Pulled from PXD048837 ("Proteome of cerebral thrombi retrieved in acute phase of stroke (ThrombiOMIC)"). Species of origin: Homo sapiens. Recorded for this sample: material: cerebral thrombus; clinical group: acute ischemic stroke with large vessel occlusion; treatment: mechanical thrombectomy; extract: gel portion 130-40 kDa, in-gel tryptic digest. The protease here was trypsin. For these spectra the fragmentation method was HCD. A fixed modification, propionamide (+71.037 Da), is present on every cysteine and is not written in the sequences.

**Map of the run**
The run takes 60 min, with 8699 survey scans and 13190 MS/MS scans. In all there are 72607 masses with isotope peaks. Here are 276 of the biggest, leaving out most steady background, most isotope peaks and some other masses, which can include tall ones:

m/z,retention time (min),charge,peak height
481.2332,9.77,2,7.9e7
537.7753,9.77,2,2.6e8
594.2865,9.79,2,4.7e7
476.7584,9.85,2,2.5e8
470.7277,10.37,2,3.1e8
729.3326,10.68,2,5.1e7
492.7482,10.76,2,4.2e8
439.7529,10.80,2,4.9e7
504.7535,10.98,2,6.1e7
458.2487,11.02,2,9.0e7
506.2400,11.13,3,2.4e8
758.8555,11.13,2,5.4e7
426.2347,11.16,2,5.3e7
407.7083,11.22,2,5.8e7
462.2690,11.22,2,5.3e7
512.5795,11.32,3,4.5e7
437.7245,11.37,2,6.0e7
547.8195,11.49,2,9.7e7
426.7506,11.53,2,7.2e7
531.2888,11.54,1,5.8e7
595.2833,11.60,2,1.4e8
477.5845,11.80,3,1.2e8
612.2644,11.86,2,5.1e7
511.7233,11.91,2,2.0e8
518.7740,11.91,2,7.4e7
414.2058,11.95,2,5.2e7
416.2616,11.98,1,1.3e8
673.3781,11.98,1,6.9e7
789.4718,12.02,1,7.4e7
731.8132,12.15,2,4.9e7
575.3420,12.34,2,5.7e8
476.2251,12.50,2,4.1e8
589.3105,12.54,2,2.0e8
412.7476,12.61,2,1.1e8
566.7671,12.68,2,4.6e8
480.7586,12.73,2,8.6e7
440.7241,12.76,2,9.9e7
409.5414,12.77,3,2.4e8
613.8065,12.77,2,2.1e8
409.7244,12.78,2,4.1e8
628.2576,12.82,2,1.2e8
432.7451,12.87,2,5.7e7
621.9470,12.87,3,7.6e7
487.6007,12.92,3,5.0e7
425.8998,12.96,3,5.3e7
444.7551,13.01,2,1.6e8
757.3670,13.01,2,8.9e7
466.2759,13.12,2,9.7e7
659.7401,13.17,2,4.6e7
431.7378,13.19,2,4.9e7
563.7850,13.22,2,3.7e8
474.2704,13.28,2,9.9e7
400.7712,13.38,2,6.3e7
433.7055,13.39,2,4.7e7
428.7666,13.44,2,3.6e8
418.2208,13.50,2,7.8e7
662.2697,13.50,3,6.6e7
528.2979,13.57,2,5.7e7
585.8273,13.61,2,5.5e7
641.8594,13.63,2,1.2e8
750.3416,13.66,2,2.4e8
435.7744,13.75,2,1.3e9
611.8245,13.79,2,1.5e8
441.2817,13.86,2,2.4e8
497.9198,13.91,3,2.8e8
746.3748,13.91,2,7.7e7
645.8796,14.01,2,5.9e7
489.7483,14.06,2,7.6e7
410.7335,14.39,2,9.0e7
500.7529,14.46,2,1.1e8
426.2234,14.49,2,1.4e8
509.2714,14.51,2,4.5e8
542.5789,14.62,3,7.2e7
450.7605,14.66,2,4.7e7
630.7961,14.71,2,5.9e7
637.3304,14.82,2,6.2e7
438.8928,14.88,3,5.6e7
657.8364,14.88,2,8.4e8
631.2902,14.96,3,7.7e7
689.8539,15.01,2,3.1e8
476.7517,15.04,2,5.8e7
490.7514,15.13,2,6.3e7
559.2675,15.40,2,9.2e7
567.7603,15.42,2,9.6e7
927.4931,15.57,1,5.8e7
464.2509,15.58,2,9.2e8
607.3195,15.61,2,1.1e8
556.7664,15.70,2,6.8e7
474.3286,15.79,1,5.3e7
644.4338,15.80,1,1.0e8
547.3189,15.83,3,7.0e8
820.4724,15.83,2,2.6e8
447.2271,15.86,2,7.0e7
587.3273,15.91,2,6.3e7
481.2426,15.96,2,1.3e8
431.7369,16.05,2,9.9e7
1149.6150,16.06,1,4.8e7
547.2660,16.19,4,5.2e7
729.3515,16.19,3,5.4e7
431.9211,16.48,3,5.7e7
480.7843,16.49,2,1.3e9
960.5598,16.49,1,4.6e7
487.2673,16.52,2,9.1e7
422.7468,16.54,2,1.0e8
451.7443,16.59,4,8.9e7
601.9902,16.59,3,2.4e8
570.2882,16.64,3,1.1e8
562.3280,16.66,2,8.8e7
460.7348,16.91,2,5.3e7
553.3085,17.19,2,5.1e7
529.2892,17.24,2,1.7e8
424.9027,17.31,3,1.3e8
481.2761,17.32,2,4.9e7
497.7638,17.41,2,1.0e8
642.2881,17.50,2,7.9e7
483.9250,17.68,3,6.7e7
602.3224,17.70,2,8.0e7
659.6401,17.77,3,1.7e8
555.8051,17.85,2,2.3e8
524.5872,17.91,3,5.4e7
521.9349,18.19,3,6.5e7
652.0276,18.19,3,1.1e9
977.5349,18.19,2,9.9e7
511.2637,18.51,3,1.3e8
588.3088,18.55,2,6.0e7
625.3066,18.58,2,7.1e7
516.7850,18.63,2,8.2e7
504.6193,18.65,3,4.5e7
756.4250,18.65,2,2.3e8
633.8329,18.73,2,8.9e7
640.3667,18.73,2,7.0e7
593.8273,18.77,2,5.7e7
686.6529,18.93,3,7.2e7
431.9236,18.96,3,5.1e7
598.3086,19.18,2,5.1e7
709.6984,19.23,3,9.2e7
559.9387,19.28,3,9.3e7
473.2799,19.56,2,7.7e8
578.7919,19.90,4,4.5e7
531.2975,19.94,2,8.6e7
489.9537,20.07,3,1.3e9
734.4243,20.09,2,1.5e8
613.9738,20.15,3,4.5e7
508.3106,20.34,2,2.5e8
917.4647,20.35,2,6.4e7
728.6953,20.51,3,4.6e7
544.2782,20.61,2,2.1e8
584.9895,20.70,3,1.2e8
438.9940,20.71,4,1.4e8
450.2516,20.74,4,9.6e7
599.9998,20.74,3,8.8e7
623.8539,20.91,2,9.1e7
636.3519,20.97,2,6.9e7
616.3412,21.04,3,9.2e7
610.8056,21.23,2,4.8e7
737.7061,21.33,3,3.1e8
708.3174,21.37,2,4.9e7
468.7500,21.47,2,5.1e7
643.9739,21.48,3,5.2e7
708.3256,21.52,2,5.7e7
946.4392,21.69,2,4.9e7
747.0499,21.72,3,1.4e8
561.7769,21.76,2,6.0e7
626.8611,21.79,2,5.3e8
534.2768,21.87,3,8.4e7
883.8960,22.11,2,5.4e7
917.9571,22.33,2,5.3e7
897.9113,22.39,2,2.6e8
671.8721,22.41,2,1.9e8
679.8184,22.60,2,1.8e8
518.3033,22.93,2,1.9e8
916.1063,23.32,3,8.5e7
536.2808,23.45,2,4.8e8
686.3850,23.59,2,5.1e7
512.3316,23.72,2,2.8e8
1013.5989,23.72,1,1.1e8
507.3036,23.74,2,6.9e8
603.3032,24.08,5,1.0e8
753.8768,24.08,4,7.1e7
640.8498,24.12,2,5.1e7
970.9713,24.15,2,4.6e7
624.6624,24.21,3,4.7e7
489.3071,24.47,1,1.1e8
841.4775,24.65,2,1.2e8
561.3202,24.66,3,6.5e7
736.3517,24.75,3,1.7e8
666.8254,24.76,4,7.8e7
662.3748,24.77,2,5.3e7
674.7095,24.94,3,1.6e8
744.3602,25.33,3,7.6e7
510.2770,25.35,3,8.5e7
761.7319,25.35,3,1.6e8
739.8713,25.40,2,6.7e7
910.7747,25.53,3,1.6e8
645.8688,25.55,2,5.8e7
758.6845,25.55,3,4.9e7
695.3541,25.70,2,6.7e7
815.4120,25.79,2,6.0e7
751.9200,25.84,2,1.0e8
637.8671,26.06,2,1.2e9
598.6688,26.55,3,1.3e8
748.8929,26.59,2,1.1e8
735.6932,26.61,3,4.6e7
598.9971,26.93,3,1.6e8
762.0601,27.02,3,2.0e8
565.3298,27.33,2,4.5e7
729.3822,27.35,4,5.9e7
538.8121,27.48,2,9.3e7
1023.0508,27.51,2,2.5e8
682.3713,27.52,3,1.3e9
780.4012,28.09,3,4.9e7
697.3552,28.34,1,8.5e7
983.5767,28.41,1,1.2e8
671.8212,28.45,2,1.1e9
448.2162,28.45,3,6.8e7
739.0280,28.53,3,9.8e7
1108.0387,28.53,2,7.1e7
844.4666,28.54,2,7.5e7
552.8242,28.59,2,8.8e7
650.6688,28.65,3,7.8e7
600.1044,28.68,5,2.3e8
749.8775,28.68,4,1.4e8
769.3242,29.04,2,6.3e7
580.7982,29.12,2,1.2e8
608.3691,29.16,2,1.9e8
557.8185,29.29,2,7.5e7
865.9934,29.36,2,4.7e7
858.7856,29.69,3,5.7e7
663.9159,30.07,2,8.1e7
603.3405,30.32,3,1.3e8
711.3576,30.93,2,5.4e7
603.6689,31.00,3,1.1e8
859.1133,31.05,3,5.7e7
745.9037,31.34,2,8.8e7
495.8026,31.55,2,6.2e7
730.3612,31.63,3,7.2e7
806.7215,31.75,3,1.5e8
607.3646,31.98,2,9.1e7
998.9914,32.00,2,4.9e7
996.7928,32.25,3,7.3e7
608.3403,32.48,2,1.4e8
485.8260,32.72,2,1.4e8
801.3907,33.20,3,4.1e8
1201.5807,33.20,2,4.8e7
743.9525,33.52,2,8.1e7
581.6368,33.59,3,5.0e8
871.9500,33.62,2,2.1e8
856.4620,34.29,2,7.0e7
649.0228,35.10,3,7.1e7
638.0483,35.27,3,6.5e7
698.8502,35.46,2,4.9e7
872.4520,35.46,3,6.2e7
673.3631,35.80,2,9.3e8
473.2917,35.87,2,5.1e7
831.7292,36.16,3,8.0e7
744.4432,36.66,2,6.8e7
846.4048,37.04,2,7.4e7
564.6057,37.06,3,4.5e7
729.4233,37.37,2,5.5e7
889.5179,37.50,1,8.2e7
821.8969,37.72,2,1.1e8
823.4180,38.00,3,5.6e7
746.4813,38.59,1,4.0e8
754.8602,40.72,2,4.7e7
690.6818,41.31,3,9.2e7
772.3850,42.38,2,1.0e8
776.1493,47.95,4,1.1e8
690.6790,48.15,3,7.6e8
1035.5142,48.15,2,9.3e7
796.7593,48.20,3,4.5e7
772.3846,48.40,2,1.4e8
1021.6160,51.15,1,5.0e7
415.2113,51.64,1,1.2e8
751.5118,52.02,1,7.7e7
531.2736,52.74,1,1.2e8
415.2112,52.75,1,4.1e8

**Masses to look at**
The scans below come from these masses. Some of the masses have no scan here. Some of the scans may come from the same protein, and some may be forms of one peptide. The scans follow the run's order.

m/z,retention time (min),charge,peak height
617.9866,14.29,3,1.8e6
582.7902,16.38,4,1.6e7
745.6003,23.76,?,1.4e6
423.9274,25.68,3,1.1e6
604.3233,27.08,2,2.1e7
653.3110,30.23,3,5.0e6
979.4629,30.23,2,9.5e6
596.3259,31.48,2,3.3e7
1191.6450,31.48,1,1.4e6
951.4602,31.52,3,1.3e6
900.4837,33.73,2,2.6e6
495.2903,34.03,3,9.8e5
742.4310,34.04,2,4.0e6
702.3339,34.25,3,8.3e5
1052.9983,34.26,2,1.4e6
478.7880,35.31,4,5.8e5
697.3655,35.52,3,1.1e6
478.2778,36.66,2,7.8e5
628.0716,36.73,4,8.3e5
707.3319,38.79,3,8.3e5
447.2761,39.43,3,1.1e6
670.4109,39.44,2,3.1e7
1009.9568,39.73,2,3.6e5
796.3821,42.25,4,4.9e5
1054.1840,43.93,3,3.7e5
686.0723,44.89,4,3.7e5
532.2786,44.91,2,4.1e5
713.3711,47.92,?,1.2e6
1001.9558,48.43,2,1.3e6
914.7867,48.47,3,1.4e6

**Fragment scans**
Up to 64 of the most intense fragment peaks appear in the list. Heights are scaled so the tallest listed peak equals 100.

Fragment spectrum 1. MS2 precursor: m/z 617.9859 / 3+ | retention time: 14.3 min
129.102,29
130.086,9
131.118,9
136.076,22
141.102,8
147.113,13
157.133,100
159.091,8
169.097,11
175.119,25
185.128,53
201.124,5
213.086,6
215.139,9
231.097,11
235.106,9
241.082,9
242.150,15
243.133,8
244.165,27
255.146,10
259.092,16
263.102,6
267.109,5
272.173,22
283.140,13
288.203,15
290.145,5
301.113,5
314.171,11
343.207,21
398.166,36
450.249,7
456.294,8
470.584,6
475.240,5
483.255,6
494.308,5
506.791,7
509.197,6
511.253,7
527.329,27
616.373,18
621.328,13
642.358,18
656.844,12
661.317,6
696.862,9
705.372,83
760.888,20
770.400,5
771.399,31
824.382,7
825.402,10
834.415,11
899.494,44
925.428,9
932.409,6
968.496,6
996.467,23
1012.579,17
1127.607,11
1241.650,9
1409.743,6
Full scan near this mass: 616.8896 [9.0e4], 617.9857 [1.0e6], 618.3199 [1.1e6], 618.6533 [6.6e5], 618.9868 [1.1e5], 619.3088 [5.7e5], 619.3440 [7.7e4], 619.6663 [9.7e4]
Best hit: ALEEPANDIKEDAIAPR
Estimated probability: 99%
Peak labels: 175.119 (y1); 272.173 (y2); 343.207 (y3); 456.294 (y4); 527.329 (y5); 642.358 (y6); 771.399 (y7); 899.494 (y8); 450.249 (y8(2+)); 1012.579 (y9); 506.791 (y9(2+)); 1127.607 (y10); 1241.650 (y11); 621.328 (y11(2+)); 656.844 (y12(2+)); 1409.743 (y13); 705.372 (y13(2+)); 834.415 (y15(2+)); 185.128 (b2); 314.171 (b3); 255.146 (y2-NH3); 696.862 (y13-NH3(2+)); 760.888 (y14-H2O(2+)); 825.402 (y15-H2O(2+)); 157.133 (a2); 141.102 (int. PA-CO); 169.097 (int. PA); 215.139 (int. LE-CO); 231.097 (int. EE-CO); 241.082 (int. EE-H2O); 243.133 (int. LE); 259.092 (int. EE); 283.140 (int. PAN); 301.113 (int. AND); 398.166 (int. PAND); 511.253 (int. PANDI)

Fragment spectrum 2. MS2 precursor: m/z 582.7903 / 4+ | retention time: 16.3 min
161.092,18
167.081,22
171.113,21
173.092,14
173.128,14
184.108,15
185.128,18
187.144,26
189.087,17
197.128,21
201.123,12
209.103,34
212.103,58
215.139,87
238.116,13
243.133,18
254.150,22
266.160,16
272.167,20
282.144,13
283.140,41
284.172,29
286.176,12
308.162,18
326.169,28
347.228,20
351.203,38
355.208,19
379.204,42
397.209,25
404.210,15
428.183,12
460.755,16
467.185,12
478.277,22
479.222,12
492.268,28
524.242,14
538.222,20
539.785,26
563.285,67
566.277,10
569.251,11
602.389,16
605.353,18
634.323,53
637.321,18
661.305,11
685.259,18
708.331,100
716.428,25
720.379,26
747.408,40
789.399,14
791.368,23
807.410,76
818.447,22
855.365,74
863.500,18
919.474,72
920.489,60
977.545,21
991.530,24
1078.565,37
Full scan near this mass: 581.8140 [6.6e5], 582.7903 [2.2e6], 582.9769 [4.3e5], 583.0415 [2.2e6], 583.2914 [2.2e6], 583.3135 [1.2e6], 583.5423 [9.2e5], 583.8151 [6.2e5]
Best hit: no peptide assigned

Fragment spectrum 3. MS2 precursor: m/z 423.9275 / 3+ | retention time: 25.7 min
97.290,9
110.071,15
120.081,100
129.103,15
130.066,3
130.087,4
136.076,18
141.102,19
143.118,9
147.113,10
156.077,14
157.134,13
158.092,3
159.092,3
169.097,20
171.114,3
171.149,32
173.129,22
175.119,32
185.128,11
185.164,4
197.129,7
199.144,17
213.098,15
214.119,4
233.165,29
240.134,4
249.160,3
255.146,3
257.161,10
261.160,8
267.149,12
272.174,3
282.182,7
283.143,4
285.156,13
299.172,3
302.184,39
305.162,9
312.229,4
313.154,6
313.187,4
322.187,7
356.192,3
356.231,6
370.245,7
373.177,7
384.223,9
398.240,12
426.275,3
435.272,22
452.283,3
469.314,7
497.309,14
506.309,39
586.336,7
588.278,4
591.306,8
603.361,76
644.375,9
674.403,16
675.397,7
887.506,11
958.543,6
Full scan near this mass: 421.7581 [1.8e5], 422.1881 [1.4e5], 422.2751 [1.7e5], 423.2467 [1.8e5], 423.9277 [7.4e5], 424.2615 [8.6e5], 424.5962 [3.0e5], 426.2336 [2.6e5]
Best hit: VVLAGGVAPALFR
Estimated probability: 99%
Peak labels: 175.119 (y1); 322.187 (y2); 435.272 (y3); 506.309 (y4); 603.361 (y5); 302.184 (y5(2+)); 674.403 (y6); 887.506 (y9); 958.543 (y10); 199.144 (b2); 312.229 (b3); 497.309 (b6); 158.092 (y1-NH3); 305.162 (y2-NH3); 586.336 (y5-NH3); 171.149 (a2); 469.314 (a6); 141.102 (int. AP-CO); 143.118 (int. VA-CO); 157.134 (int. LA-CO); 169.097 (int. AP); 171.114 (int. VA); 185.128 (int. LA); 214.119 (int. GGV); 233.165 (int. LF-CO); 240.134 (int. APA); 261.160 (int. LF); 282.182 (int. PAL); 285.156 (int. AGGV); 299.172 (int. LAGG); 120.081 (Imm-F)

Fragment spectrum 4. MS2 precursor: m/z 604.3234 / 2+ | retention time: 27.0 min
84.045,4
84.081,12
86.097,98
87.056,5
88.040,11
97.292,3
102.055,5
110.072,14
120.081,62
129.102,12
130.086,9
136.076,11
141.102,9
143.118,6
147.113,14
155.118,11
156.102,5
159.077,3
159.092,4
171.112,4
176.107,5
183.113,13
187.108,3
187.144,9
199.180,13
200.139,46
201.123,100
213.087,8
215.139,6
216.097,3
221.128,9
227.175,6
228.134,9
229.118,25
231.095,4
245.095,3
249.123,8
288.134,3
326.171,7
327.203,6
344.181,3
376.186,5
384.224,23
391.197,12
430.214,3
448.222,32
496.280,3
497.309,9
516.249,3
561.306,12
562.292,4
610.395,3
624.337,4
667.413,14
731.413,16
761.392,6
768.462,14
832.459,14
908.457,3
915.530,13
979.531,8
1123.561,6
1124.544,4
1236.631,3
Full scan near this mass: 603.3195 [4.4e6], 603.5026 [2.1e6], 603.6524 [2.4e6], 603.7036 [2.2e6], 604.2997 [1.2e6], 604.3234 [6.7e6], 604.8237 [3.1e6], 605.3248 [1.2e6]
Best hit: DIFTGLIGPM[Oxidation]K
Estimated probability: 99%
Peak labels: 147.113 (y1); 391.197 (y3); 448.222 (y4); 561.306 (y5); 731.413 (y7); 832.459 (y8); 979.531 (y9); 229.118 (b2); 376.186 (b3); 129.102 (y1-H2O); 130.086 (y1-NH3); 327.203 (y3-CH4SO); 384.224 (y4-CH4SO); 430.214 (y4-H2O); 497.309 (y5-CH4SO); 610.395 (y6-CH4SO); 667.413 (y7-CH4SO); 768.462 (y8-CH4SO); 915.530 (y9-CH4SO); 516.249 (b5-H2O); 88.040 (a1); 201.123 (a2); 143.118 (int. GL-CO); 159.077 (int. TG); 171.112 (int. GL); 199.180 (int. LI-CO); 221.128 (int. FT-CO); 227.175 (int. LI); 245.095 (int. PM[Oxidation]); 249.123 (int. FT); 84.081 (Imm-K-NH3); 86.097 (Imm-L/I); 120.081 (Imm-F)

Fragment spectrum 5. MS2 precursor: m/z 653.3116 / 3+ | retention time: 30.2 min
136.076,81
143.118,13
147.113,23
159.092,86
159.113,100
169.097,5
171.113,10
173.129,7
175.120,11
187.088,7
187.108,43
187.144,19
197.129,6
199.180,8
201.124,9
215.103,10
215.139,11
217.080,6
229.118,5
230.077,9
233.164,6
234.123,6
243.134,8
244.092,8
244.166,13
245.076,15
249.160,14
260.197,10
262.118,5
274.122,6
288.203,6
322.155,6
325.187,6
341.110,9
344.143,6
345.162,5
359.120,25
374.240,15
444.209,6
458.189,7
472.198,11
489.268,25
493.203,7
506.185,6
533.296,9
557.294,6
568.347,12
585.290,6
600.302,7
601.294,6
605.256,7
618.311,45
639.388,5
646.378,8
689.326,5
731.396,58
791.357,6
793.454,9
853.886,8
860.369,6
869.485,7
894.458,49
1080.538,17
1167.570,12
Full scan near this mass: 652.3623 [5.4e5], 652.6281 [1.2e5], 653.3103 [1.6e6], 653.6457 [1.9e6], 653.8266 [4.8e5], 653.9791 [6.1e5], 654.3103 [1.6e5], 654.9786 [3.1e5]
Best hit: SVVDENFSWYLEDNIK
Estimated probability: 99%
Peak labels: 147.113 (y1); 260.197 (y2); 374.240 (y3); 489.268 (y4); 618.311 (y5); 731.396 (y6); 894.458 (y7); 1080.538 (y8); 1167.570 (y9); 187.108 (b2); 791.357 (b7); 600.302 (y5-H2O); 169.097 (b2-H2O); 159.113 (a2); 215.103 (int. VD); 215.139 (int. LE-CO); 217.080 (int. DE-CO); 230.077 (int. DN); 234.123 (int. NF-CO); 243.134 (int. LE); 244.092 (int. EN); 245.076 (int. DE); 262.118 (int. NF); 341.110 (int. DEN-H2O); 344.143 (int. VDE); 359.120 (int. DEN); 458.189 (int. VDEN); 506.185 (int. DENF); 136.076 (Imm-Y); 159.092 (Imm-W)

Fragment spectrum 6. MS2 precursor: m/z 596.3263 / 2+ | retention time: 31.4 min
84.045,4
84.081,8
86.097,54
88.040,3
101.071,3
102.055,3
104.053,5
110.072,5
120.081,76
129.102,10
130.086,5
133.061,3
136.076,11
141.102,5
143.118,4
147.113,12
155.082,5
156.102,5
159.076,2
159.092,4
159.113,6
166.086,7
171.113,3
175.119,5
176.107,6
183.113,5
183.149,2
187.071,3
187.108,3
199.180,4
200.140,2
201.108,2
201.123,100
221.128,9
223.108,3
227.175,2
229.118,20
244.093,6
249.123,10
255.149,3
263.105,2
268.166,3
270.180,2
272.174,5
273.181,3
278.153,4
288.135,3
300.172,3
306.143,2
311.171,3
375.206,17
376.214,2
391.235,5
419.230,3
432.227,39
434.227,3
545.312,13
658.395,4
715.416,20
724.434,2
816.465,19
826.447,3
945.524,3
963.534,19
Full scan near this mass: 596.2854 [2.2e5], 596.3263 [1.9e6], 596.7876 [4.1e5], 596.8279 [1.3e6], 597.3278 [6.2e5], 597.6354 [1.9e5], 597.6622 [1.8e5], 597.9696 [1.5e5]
Against scan 4, this peptide measures about 15.99 Da lighter. Shared peaks include that scan's b2 and y1. Moved by the same mass: that scan's y3 to 375.206, y4 to 432.227, y5 to 545.312, y7 to 715.416, y8 to 816.465.
Best hit: DIFTGLIGPMK
Estimated probability: 99%
Peak labels: 147.113 (y1); 278.153 (y2); 375.206 (y3); 432.227 (y4); 545.312 (y5); 658.395 (y6); 715.416 (y7); 816.465 (y8); 963.534 (y9); 229.118 (b2); 129.102 (y1-H2O); 130.086 (y1-NH3); 945.524 (y9-H2O); 88.040 (a1); 201.123 (a2); 143.118 (int. GL-CO); 155.082 (int. GP); 159.076 (int. TG); 171.113 (int. GL); 199.180 (int. LI-CO); 221.128 (int. FT-CO); 227.175 (int. LI); 249.123 (int. FT); 268.166 (int. IGP); 288.135 (int. FTG-H2O); 306.143 (int. FTG); 419.230 (int. IFTG); 84.081 (Imm-K-NH3); 86.097 (Imm-L/I); 104.053 (Imm-M); 120.081 (Imm-F)

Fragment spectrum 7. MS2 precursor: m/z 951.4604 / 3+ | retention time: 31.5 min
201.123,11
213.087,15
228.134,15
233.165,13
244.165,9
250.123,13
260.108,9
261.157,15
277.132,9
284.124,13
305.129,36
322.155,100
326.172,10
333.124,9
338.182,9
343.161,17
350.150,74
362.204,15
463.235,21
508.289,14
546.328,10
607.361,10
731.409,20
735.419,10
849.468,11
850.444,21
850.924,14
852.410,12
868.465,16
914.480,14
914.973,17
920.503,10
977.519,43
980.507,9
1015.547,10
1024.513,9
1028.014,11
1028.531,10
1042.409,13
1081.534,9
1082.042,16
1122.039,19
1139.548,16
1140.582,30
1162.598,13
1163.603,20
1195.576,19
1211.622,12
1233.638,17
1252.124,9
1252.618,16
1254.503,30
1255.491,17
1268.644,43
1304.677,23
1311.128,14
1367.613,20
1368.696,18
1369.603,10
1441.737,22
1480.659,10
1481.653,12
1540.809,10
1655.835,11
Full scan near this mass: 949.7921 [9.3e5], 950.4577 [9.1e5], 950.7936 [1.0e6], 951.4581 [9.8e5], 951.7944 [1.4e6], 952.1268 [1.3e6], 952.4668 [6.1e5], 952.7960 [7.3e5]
Best hit: WYLFGMGNEVDVHAAFFHGQALTNK
Estimated probability: 99%
Peak labels: 261.157 (y2); 362.204 (y3); 546.328 (y5); 731.409 (y7); 868.465 (y8); 1015.547 (y9); 1162.598 (y10); 1233.638 (y11); 1304.677 (y12); 1441.737 (y13); 1540.809 (y14); 1655.835 (y15); 1028.014 (y19(2+)); 1122.039 (y21(2+)); 1195.576 (y22(2+)); 1252.124 (y23(2+)); 350.150 (b2); 463.235 (b3); 850.444 (y8-H2O); 322.155 (a2); 343.161 (int. NEV); 1252.618 (y23(2+)+i)

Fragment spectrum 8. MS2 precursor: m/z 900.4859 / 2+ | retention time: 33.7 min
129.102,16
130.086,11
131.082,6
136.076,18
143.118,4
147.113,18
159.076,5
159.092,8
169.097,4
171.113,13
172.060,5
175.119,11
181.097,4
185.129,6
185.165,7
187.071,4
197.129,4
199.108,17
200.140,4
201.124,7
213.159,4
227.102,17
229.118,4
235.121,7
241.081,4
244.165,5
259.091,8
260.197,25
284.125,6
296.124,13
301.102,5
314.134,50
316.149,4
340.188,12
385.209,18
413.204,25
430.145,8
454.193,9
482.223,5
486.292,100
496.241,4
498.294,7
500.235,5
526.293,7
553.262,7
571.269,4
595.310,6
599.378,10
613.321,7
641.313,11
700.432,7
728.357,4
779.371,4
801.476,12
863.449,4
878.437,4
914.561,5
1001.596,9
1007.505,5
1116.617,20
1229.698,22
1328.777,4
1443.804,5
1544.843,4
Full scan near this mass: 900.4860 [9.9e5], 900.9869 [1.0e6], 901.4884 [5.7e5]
Best hit: SAPTDVLDSLTTIPELK
Estimated probability: 99%
Peak labels: 147.113 (y1); 260.197 (y2); 486.292 (y4); 599.378 (y5); 700.432 (y6); 801.476 (y7); 914.561 (y8); 1001.596 (y9); 1116.617 (y10); 1229.698 (y11); 1328.777 (y12); 1443.804 (y13); 1544.843 (y14); 159.076 (b2); 571.269 (b6); 129.102 (y1-H2O); 130.086 (y1-NH3); 454.193 (b5-H2O); 553.262 (b6-H2O); 131.082 (a2); 169.097 (int. AP); 171.113 (int. PT-CO); 181.097 (int. PT-H2O); 185.165 (int. VL-CO); 199.108 (int. PT); 201.124 (int. SL); 213.159 (int. VL); 227.102 (int. PE); 229.118 (int. LD); 296.124 (int. PTD-H2O); 314.134 (int. PTD); 316.149 (int. TDV); 340.188 (int. IPE); 413.204 (int. PTDV); 641.313 (int. PTDVLD)

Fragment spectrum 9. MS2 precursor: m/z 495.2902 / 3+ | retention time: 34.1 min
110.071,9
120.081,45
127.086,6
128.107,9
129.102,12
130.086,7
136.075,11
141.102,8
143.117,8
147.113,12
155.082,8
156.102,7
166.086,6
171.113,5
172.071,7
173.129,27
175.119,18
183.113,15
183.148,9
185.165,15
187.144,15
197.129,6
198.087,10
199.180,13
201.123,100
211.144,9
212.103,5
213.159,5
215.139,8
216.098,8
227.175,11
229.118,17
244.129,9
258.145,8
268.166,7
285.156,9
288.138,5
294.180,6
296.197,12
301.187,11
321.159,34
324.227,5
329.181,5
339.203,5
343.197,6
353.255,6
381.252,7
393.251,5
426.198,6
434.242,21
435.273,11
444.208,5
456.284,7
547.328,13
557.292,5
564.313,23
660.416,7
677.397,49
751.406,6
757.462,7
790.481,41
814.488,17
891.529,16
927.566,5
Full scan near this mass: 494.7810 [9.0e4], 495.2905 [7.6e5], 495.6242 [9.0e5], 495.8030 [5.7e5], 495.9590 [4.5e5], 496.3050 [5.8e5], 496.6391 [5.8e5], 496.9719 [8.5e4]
Best hit: DIASGLIGPLIICK
Estimated probability: 99%
Peak labels: 147.113 (y1); 321.159 (y2); 434.242 (y3); 547.328 (y4); 660.416 (y5); 757.462 (y6); 814.488 (y7); 927.566 (y8); 229.118 (b2); 444.208 (b5); 557.292 (b6); 129.102 (y1-H2O); 130.086 (y1-NH3); 426.198 (b5-H2O); 201.123 (a2); 198.087 (int. ASG-H2O); 216.098 (int. ASG); 258.145 (int. SGL); 268.166 (int. IGP); 324.227 (int. PLI); 329.181 (int. IASG); 381.252 (int. LIGP)
Probable second peptide in the scan: VTILELFR [z=2] - 175.119 (y1); 435.273 (y3); 564.313 (y4); 677.397 (y5); 790.481 (y6); 891.529 (y7)

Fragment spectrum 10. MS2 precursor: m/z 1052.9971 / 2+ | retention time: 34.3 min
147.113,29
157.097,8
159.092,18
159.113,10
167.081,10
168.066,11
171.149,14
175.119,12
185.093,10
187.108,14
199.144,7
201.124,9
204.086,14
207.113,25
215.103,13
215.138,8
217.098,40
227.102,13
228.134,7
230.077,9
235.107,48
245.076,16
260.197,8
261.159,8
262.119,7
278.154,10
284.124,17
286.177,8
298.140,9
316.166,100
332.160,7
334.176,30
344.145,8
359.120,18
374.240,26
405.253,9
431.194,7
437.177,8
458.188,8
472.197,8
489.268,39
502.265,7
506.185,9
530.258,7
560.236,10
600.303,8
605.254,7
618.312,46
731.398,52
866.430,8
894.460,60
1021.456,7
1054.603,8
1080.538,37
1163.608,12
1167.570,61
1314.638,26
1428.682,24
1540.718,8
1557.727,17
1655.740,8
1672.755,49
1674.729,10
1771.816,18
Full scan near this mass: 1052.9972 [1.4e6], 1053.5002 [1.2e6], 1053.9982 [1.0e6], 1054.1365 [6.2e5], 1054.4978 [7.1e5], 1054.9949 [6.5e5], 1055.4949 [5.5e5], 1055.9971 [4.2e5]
Compared with scan 5, the neutral mass is about 147.07 Da heavier. The peaks in common include that scan's y2, y3, y4, y5, y6, y7, y8 and y9. Moved by the same mass: scan 5's b2 to 334.176 (b3 here).
Best hit: FSVVDENFSWYLEDNIK
Estimated probability: 99%
Peak labels: 147.113 (y1); 260.197 (y2); 374.240 (y3); 489.268 (y4); 618.312 (y5); 731.398 (y6); 894.460 (y7); 1080.538 (y8); 1167.570 (y9); 1314.638 (y10); 1428.682 (y11); 1557.727 (y12); 1672.755 (y13); 1771.816 (y14); 235.107 (b2); 334.176 (b3); 600.303 (y5-H2O); 1655.740 (y13-NH3); 217.098 (b2-H2O); 316.166 (b3-H2O); 530.258 (b5-H2O); 207.113 (a2); 159.113 (int. SV-CO); 171.149 (int. VV-CO); 187.108 (int. SV); 199.144 (int. VV); 215.103 (int. VD); 228.134 (int. NI); 230.077 (int. DN); 245.076 (int. DE); 262.119 (int. NF); 286.177 (int. SVV); 344.145 (int. VDE); 359.120 (int. DEN); 458.188 (int. VDEN); 159.092 (Imm-W)

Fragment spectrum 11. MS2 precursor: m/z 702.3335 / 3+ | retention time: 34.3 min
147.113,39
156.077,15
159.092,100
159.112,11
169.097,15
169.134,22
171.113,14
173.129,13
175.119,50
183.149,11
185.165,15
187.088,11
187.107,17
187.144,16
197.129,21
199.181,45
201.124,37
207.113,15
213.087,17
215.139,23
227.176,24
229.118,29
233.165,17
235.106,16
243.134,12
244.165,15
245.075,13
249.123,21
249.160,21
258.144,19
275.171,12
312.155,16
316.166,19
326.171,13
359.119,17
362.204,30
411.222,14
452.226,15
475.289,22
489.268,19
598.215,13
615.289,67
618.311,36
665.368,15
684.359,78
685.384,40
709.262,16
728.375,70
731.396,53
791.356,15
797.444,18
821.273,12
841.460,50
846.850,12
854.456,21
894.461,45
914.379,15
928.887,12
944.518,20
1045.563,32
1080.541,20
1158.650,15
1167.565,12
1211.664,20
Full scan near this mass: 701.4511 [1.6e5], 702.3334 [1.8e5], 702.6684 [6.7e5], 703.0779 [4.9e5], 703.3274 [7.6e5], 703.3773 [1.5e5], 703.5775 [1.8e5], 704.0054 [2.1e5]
The same neutral mass as scan 10, at another charge and at about the same time. Recurring here: that scan's b2, y1, y4, y5, y6, y7, y8 and y9.
Best hit: FSVVDENFSWYLEDNIK
Estimated probability: 99%
Peak labels: 147.113 (y1); 489.268 (y4); 618.311 (y5); 731.396 (y6); 894.461 (y7); 1080.541 (y8); 1167.565 (y9); 235.106 (b2); 791.356 (b7); 316.166 (b3-H2O); 207.113 (a2); 359.119 (int. DEN); 159.092 (Imm-W)

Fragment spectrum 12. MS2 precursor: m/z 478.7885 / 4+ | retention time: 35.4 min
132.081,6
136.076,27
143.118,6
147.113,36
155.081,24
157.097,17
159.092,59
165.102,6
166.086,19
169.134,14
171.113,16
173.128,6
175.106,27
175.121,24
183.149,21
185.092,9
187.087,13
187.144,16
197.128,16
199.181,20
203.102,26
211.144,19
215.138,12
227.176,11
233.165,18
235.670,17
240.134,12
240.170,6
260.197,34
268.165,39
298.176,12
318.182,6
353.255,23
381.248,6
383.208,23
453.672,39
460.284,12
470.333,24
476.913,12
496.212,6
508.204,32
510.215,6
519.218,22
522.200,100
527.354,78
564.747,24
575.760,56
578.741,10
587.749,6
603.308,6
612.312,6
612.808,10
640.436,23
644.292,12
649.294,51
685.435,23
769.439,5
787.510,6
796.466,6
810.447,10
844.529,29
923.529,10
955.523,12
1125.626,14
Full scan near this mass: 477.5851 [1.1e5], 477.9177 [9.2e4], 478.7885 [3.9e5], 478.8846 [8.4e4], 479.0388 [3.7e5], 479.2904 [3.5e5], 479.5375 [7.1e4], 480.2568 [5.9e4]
Best hit: TTIEKPVWLGFLGPIIK
Estimated probability: 99%
Peak labels: 147.113 (y1); 260.197 (y2); 187.144 (y3(2+)); 470.333 (y4); 235.670 (y4(2+)); 527.354 (y5); 640.436 (y6); 787.510 (y7); 844.529 (y8); 203.102 (b2); 769.439 (b7); 955.523 (b8); 1125.626 (b10); 185.092 (b2-H2O); 298.176 (b3-H2O); 175.106 (a2); 268.165 (int. LGP); 318.182 (int. LGF); 381.248 (int. LGPI); 383.208 (int. PVW); 159.092 (Imm-W)

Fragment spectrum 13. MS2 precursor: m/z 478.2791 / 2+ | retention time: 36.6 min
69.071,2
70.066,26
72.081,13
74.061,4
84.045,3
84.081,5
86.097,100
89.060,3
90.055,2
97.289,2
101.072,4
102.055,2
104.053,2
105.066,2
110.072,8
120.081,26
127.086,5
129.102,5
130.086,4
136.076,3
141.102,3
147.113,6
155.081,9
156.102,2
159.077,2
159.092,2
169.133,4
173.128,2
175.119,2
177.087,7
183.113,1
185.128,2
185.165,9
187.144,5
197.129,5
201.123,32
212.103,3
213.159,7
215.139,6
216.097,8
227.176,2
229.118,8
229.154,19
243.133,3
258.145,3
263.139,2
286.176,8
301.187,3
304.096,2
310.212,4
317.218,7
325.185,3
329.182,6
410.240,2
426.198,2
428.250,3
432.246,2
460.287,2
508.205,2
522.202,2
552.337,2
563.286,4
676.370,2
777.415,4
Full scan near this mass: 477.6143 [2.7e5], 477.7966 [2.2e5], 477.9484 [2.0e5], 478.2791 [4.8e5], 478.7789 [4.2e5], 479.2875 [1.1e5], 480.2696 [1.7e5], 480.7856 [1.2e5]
Best hit: unidentified

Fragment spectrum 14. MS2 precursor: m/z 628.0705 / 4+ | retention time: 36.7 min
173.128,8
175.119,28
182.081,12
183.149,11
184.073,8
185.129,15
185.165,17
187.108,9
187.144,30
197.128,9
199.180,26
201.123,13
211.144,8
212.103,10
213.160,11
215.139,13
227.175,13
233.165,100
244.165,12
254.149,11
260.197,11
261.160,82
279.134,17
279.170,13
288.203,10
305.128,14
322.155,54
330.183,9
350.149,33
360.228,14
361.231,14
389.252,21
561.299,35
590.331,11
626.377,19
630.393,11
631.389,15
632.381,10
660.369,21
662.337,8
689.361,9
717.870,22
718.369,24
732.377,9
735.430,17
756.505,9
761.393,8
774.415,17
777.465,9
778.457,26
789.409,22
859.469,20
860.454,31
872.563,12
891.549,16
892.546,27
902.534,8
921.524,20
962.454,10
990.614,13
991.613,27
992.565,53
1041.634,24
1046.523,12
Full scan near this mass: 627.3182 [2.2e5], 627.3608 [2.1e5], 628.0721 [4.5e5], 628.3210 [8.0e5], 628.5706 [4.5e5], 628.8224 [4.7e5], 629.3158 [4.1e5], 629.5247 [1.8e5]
Best hit: no confident match

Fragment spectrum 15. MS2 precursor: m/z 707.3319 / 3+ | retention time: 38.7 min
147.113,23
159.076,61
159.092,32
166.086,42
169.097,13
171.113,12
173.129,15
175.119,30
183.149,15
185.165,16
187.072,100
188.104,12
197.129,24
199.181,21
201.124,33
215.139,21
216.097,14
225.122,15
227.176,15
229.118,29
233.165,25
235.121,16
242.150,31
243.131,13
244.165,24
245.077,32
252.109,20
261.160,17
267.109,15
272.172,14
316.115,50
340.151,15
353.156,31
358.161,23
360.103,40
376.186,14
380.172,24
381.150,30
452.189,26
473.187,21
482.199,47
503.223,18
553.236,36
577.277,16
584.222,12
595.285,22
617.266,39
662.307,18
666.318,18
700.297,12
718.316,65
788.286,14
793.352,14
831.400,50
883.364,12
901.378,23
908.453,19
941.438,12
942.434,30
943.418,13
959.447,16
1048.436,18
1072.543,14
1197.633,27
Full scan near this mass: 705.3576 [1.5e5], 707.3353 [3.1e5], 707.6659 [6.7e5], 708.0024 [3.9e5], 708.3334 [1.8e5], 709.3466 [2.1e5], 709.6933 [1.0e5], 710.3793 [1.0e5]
Best hit: GEELDEDLFLQLTGGHEAF
Estimated probability: 99%
Peak labels: 166.086 (y1); 503.223 (y4); 617.266 (y6); 718.316 (y7); 831.400 (y8); 959.447 (y9); 1072.543 (y10); 187.072 (b2); 316.115 (b3); 788.286 (b7); 901.378 (b8); 1048.436 (b9); 942.434 (b17(2+)); 700.297 (y7-H2O); 941.438 (y9-H2O); 883.364 (b8-H2O); 159.076 (a2); 216.097 (int. TGG); 252.109 (int. GGH); 340.151 (int. ELD-H2O); 353.156 (int. TGGH); 358.161 (int. ELD); 360.103 (int. DED); 376.186 (int. DLF); 381.150 (int. GGHE); 473.187 (int. LDED)

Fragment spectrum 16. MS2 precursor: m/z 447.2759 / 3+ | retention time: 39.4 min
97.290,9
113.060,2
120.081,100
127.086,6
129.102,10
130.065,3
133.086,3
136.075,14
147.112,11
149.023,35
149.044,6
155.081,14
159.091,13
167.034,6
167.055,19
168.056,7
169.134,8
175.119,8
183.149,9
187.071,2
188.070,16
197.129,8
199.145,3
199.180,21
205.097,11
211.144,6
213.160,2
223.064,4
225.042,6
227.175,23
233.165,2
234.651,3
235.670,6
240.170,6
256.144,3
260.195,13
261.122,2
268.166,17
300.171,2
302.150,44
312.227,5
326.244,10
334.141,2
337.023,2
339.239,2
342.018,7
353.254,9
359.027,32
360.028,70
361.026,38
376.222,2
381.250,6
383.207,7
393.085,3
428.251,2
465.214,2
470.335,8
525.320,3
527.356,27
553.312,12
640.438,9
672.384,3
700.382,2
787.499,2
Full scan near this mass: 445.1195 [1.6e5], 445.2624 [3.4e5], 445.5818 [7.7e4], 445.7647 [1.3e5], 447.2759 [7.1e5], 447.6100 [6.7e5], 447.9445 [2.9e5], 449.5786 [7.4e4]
Against scan 12, the neutral mass is about 572.32 Da lighter. Shared peaks include that scan's y1, y2, y4, y4(2+), y5, y6 and y7. Moved by the same mass: scan 12's b8 to 383.207 (b3 here), b10 to 553.312 (b5 here).
Best hit: PVWLGFLGPIIK
Estimated probability: 99%
Peak labels: 147.112 (y1); 260.195 (y2); 470.335 (y4); 235.670 (y4(2+)); 527.356 (y5); 640.438 (y6); 787.499 (y7); 197.129 (b2); 383.207 (b3); 553.312 (b5); 700.382 (b6); 129.102 (y1-H2O); 169.134 (a2); 525.320 (a5); 672.384 (a6); 268.166 (int. LGP); 381.250 (int. LGPI); 120.081 (Imm-F); 159.091 (Imm-W)

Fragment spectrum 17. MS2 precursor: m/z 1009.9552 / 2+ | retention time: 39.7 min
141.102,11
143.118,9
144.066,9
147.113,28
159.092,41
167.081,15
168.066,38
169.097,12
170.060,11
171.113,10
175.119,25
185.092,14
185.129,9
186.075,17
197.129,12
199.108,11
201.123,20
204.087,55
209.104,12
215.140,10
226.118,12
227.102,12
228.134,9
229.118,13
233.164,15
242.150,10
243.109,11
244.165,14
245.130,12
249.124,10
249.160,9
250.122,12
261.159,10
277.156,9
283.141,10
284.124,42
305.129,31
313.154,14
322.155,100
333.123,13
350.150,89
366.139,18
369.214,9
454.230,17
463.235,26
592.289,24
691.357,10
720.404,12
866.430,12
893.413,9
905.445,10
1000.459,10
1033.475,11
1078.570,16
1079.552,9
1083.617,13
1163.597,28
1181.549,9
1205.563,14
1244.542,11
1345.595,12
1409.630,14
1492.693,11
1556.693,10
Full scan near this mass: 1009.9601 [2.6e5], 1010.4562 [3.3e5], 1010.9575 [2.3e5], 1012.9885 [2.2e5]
Best hit: WYLFGM[Oxidation]GNEVDVHAAFF
Estimated probability: 99%
Peak labels: 313.154 (y2); 592.289 (y5); 691.357 (y6); 905.445 (y8); 1205.563 (y11); 1409.630 (y13); 1556.693 (y14); 350.150 (b2); 463.235 (b3); 1492.693 (y14-CH4SO); 322.155 (a2); 159.092 (Imm-W)

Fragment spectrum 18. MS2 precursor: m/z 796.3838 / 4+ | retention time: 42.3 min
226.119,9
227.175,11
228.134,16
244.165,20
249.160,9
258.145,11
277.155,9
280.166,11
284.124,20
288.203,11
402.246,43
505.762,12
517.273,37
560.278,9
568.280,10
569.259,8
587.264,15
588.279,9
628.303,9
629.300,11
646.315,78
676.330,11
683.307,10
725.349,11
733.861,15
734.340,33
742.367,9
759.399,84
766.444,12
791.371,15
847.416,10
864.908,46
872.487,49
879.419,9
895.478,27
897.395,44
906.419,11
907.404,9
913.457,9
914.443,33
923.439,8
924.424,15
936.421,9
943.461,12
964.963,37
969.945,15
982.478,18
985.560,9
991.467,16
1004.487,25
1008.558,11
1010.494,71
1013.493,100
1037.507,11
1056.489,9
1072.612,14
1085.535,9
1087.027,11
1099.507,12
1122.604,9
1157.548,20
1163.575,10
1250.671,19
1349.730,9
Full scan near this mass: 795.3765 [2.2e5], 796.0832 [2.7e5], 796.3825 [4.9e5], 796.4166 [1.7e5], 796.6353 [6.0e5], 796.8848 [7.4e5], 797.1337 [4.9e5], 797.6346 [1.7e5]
Best hit: DVDKEFYLFPTVFDENESLLLEDNIR + a sodium ion in place of a proton (+21.982 Da) (site open)
Estimated probability: 90%
Peak labels: 288.203 (y2); 402.246 (y3); 517.273 (y4); 646.315 (y5); 759.399 (y6); 872.487 (y7); 985.560 (y8); 1072.612 (y9); 733.861 (y12(2+)); 791.371 (y13(2+)); 864.908 (y14(2+)); 914.443 (y15(2+)); 964.963 (y16(2+)); 1013.493 (y17(2+)); 1087.027 (y18(2+)); 587.264 (b5); 734.340 (b6); 897.395 (b7); 1010.494 (b8); 1157.548 (b9); 923.439 (b15(2+)); 628.303 (y5-H2O); 629.300 (y5-NH3); 742.367 (y6-NH3); 725.349 (y12-NH3(2+)); 1004.487 (y17-H2O(2+)); 569.259 (b5-H2O); 227.175 (int. LL); 228.134 (int. NI); 249.160 (int. YL-CO); 258.145 (int. KE); 277.155 (int. YL); 568.280 (int. KEFY)

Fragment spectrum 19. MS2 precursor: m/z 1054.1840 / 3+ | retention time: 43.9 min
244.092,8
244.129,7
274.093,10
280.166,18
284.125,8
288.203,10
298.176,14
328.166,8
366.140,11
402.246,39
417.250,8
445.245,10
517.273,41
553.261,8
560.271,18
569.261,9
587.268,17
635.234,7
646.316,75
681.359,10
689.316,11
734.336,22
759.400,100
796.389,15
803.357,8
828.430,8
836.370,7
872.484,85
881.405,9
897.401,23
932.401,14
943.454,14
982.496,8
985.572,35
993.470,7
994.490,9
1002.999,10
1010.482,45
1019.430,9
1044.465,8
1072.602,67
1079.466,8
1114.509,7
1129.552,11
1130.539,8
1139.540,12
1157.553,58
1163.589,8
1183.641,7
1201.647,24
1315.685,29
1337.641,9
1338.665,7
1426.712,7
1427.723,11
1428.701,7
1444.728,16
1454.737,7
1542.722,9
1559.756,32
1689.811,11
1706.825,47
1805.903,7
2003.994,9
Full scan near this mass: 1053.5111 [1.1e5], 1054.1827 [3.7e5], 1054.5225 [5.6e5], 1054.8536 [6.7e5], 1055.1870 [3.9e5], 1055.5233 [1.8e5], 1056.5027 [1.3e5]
Relative to scan 18, the neutral mass is about 21.98 Da lighter. Recurring here: scan 18's y2, y3, y4, y5, y6, y7, y8 and y9.
Best hit: DVDKEFYLFPTVFDENESLLLEDNIR
Estimated probability: 99%
Peak labels: 288.203 (y2); 402.246 (y3); 517.273 (y4); 646.316 (y5); 759.400 (y6); 872.484 (y7); 985.572 (y8); 1072.602 (y9); 1201.647 (y10); 1315.685 (y11); 1444.728 (y12); 1559.756 (y13); 1706.825 (y14); 1805.903 (y15); 2003.994 (y17); 587.268 (b5); 734.336 (b6); 897.401 (b7); 1010.482 (b8); 1157.553 (b9); 1183.641 (y10-H2O); 1426.712 (y12-H2O); 1542.722 (y13-NH3); 1689.811 (y14-NH3); 569.261 (b5-H2O); 1139.540 (b9-H2O); 1337.641 (b11-H2O); 982.496 (a8); 1129.552 (a9); 244.092 (int. EN); 244.129 (int. DK); 280.166 (int. PTV-H2O); 298.176 (int. PTV); 445.245 (int. FPTV); 560.271 (int. PTVFD); 689.316 (int. PTVFDE); 1427.723 (y12-H2O+i)

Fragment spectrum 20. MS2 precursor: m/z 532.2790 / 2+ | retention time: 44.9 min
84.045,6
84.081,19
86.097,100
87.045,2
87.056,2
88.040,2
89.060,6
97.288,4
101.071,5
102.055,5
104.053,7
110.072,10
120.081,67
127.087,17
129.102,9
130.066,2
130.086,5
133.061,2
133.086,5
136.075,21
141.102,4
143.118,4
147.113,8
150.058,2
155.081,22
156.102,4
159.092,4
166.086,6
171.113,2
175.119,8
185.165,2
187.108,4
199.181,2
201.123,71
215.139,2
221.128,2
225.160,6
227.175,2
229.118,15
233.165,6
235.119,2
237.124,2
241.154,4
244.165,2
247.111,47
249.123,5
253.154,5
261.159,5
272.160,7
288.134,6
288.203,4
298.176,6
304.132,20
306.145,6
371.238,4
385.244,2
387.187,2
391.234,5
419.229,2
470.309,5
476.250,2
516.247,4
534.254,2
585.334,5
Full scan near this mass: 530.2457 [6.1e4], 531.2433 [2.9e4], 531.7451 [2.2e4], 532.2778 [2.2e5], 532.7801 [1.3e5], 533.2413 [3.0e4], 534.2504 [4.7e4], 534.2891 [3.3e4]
Against scan 6, this peptide measures about 128.09 Da lighter. Recurring here: that scan's b2. Shifted by that mass: scan 6's y2 to 150.058 (y1 here), y3 to 247.111 (y2 here), y4 to 304.132 (y3 here).
Best hit: DIFTGLIGPM
Estimated probability: 95%
Peak labels: 150.058 (y1); 247.111 (y2); 304.132 (y3); 229.118 (b2); 534.254 (b5); 516.247 (b5-H2O); 88.040 (a1); 201.123 (a2); 127.087 (int. GP-CO); 143.118 (int. GL-CO); 155.081 (int. GP); 171.113 (int. GL); 199.181 (int. LI-CO); 221.128 (int. FT-CO); 227.175 (int. LI); 233.165 (int. IF-CO); 249.123 (int. FT); 261.159 (int. IF); 272.160 (int. TGL); 288.134 (int. FTG-H2O); 306.145 (int. FTG); 385.244 (int. TGLI); 419.229 (int. IFTG); 86.097 (Imm-L/I); 104.053 (Imm-M); 120.081 (Imm-F)

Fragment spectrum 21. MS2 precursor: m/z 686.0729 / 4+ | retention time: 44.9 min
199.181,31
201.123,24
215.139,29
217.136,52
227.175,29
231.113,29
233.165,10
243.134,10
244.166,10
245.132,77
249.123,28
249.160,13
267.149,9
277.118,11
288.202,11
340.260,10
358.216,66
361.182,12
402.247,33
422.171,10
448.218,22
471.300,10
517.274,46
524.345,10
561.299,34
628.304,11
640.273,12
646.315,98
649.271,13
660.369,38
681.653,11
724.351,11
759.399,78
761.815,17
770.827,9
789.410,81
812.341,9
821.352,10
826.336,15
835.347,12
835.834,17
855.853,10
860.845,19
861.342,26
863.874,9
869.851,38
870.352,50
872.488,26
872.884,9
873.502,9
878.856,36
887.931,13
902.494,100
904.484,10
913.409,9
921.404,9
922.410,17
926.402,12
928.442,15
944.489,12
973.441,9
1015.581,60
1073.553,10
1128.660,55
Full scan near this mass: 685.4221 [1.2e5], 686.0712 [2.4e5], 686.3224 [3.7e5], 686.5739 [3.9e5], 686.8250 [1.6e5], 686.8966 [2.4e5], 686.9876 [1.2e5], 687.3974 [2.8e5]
Best hit: EFYLFPTVFDENESLLLEDNIR with a calcium ion in place of two protons (+37.947 Da) (unlocalised)
Estimated probability: 40%
Runners-up: none of these (confidence 60%)
Peak labels: 288.202 (y2); 402.247 (y3); 517.274 (y4); 646.315 (y5); 759.399 (y6); 872.488 (y7); 872.884 (y14(2+)); 277.118 (b2); 628.304 (y5-H2O); 863.874 (y14-H2O(2+)); 913.409 (y15-H2O(2+)); 422.171 (b3-H2O); 249.123 (a2); 340.260 (int. LLL); 358.216 (int. LFP)

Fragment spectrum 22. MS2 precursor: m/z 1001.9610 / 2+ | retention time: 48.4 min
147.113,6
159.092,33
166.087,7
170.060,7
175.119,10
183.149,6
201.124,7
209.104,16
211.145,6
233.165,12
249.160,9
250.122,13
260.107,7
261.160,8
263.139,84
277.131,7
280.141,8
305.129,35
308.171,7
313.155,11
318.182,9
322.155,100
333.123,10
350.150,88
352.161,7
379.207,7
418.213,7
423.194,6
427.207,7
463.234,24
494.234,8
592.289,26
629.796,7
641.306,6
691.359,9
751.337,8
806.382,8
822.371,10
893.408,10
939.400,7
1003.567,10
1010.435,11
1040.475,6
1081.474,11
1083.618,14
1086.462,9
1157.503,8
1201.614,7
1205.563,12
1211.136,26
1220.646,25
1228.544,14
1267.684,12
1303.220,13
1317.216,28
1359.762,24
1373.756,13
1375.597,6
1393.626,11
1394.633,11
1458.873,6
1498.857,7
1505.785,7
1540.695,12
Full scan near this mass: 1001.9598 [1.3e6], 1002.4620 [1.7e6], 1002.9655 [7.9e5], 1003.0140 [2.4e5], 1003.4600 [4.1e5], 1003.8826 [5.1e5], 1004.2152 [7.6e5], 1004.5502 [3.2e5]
Against scan 17, the neutral mass is about 15.99 Da lighter. Recurring here: that scan's b2, b3, y2, y5, y6 and y11. Shifted by that mass: that scan's y13 to 1393.626, y14 to 1540.695.
Best hit: WYLFGMGNEVDVHAAFF
Estimated probability: 99%
Peak labels: 166.087 (y1); 313.155 (y2); 592.289 (y5); 691.359 (y6); 806.382 (y7); 1205.563 (y11); 1393.626 (y13); 1540.695 (y14); 350.150 (b2); 463.234 (b3); 1375.597 (y13-H2O); 322.155 (a2); 280.141 (int. HAA); 308.171 (int. VHA); 318.182 (int. LFG); 352.161 (int. DVH); 379.207 (int. VHAA); 427.207 (int. HAAF); 159.092 (Imm-W); 1394.633 (y13+i)

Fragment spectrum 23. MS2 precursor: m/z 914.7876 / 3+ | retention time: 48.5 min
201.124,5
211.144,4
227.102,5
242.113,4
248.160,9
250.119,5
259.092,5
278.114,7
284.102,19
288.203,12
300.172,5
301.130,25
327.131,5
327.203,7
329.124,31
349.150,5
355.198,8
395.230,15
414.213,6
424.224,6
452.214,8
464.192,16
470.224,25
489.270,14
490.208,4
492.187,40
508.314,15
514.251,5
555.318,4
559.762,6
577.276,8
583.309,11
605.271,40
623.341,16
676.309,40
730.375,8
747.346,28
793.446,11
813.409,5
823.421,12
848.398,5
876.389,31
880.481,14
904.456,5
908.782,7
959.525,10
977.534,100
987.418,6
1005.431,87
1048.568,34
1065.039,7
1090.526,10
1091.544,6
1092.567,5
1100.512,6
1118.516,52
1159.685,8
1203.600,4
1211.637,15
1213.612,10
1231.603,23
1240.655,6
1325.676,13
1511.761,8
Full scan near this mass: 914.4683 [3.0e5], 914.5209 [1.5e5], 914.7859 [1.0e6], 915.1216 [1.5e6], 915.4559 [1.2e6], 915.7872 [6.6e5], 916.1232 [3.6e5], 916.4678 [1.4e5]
Best hit: [Formyl]-HYYIAAEEIIWNYAPSGIDIFTK
Estimated probability: 80%
Runners-up: none of these (confidence 20%)
Peak labels: 248.160 (y2); 395.230 (y3); 508.314 (y4); 623.341 (y5); 793.446 (y7); 880.481 (y8); 977.534 (y9); 489.270 (y9(2+)); 1048.568 (y10); 1211.637 (y11); 1325.676 (y12); 1511.761 (y13); 329.124 (b2); 492.187 (b3); 605.271 (b4); 676.309 (b5); 747.346 (b6); 876.389 (b7); 1005.431 (b8); 1118.516 (b9); 559.762 (b9(2+)); 1231.603 (b10); 959.525 (y9-H2O); 987.418 (b8-H2O); 1100.512 (b9-H2O); 301.130 (a2); 464.192 (a3); 577.276 (a4); 848.398 (a7); 1090.526 (a9); 1203.600 (a10); 908.782 (p-H2O(3+)); 242.113 (int. PSG); 250.119 (int. NY-CO); 259.092 (int. EE); 278.114 (int. NY); 300.172 (int. IW); 327.131 (int. YY); 349.150 (int. NYA); 355.198 (int. PSGI); 414.213 (int. IWN); 470.224 (int. PSGID); 583.309 (int. PSGIDI)

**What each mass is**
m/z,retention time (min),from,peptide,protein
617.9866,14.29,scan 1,ALEEPANDIKEDAIAPR,ESAM
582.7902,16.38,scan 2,no label,-
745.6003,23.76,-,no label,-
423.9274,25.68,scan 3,VVLAGGVAPALFR,FERMT3
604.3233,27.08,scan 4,DIFTGLIGPM[Oxidation]K,CP
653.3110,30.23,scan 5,SVVDENFSWYLEDNIK,CP
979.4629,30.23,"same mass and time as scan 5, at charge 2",SVVDENFSWYLEDNIK,CP
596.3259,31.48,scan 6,DIFTGLIGPMK,CP
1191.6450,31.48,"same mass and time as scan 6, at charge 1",DIFTGLIGPMK,CP
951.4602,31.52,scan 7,WYLFGMGNEVDVHAAFFHGQALTNK,CP
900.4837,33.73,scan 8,SAPTDVLDSLTTIPELK,FERMT3
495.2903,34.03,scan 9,DIASGLIGPLIICK,CP
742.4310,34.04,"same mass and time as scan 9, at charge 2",DIASGLIGPLIICK,CP
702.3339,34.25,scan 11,FSVVDENFSWYLEDNIK,CP
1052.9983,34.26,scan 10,FSVVDENFSWYLEDNIK,CP
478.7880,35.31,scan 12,TTIEKPVWLGFLGPIIK,CP
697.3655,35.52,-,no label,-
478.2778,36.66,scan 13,no label,-
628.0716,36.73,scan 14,no label,-
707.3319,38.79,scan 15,GEELDEDLFLQLTGGHEAF,FERMT3
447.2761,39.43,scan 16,PVWLGFLGPIIK,CP
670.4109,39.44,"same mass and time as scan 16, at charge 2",PVWLGFLGPIIK,CP
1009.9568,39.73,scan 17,WYLFGM[Oxidation]GNEVDVHAAFF,CP
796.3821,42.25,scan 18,DVDKEFYLFPTVFDENESLLLEDNIR + a sodium ion in place of a proton (+21.982 Da) (site open),CP
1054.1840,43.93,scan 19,DVDKEFYLFPTVFDENESLLLEDNIR,CP
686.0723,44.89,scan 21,"EFYLFPTVFDENESLLLEDNIR plus a calcium ion in place of two protons (+37.947 Da), site not determined (only a guess)","CP, if the peptide is right"
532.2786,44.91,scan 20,DIFTGLIGPM,CP
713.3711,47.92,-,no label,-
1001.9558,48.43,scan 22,WYLFGMGNEVDVHAAFF,CP
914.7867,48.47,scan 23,[Formyl]-HYYIAAEEIIWNYAPSGIDIFTK (uncertain),"CP, if the peptide is right"

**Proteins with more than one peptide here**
- Scans 3, 8 and 15: 3 peptides of Fermitin family homolog 3 (FERMT3, Q86UX7). These scans cover residues 167-179, 337-353 and 649-667 of its 667 residues.
- Scans 4, 5, 6, 7, 9, 10, 11, 12, 16, 17, 18, 19, 20 and 22: 10 peptides of Ceruloplasmin (CP, P00450). These scans cover residues 82-98, 188-201, 221-237, 283-307, 548-558 and 573-598 of its 1065 residues. Scans 21 and 23 may belong here too.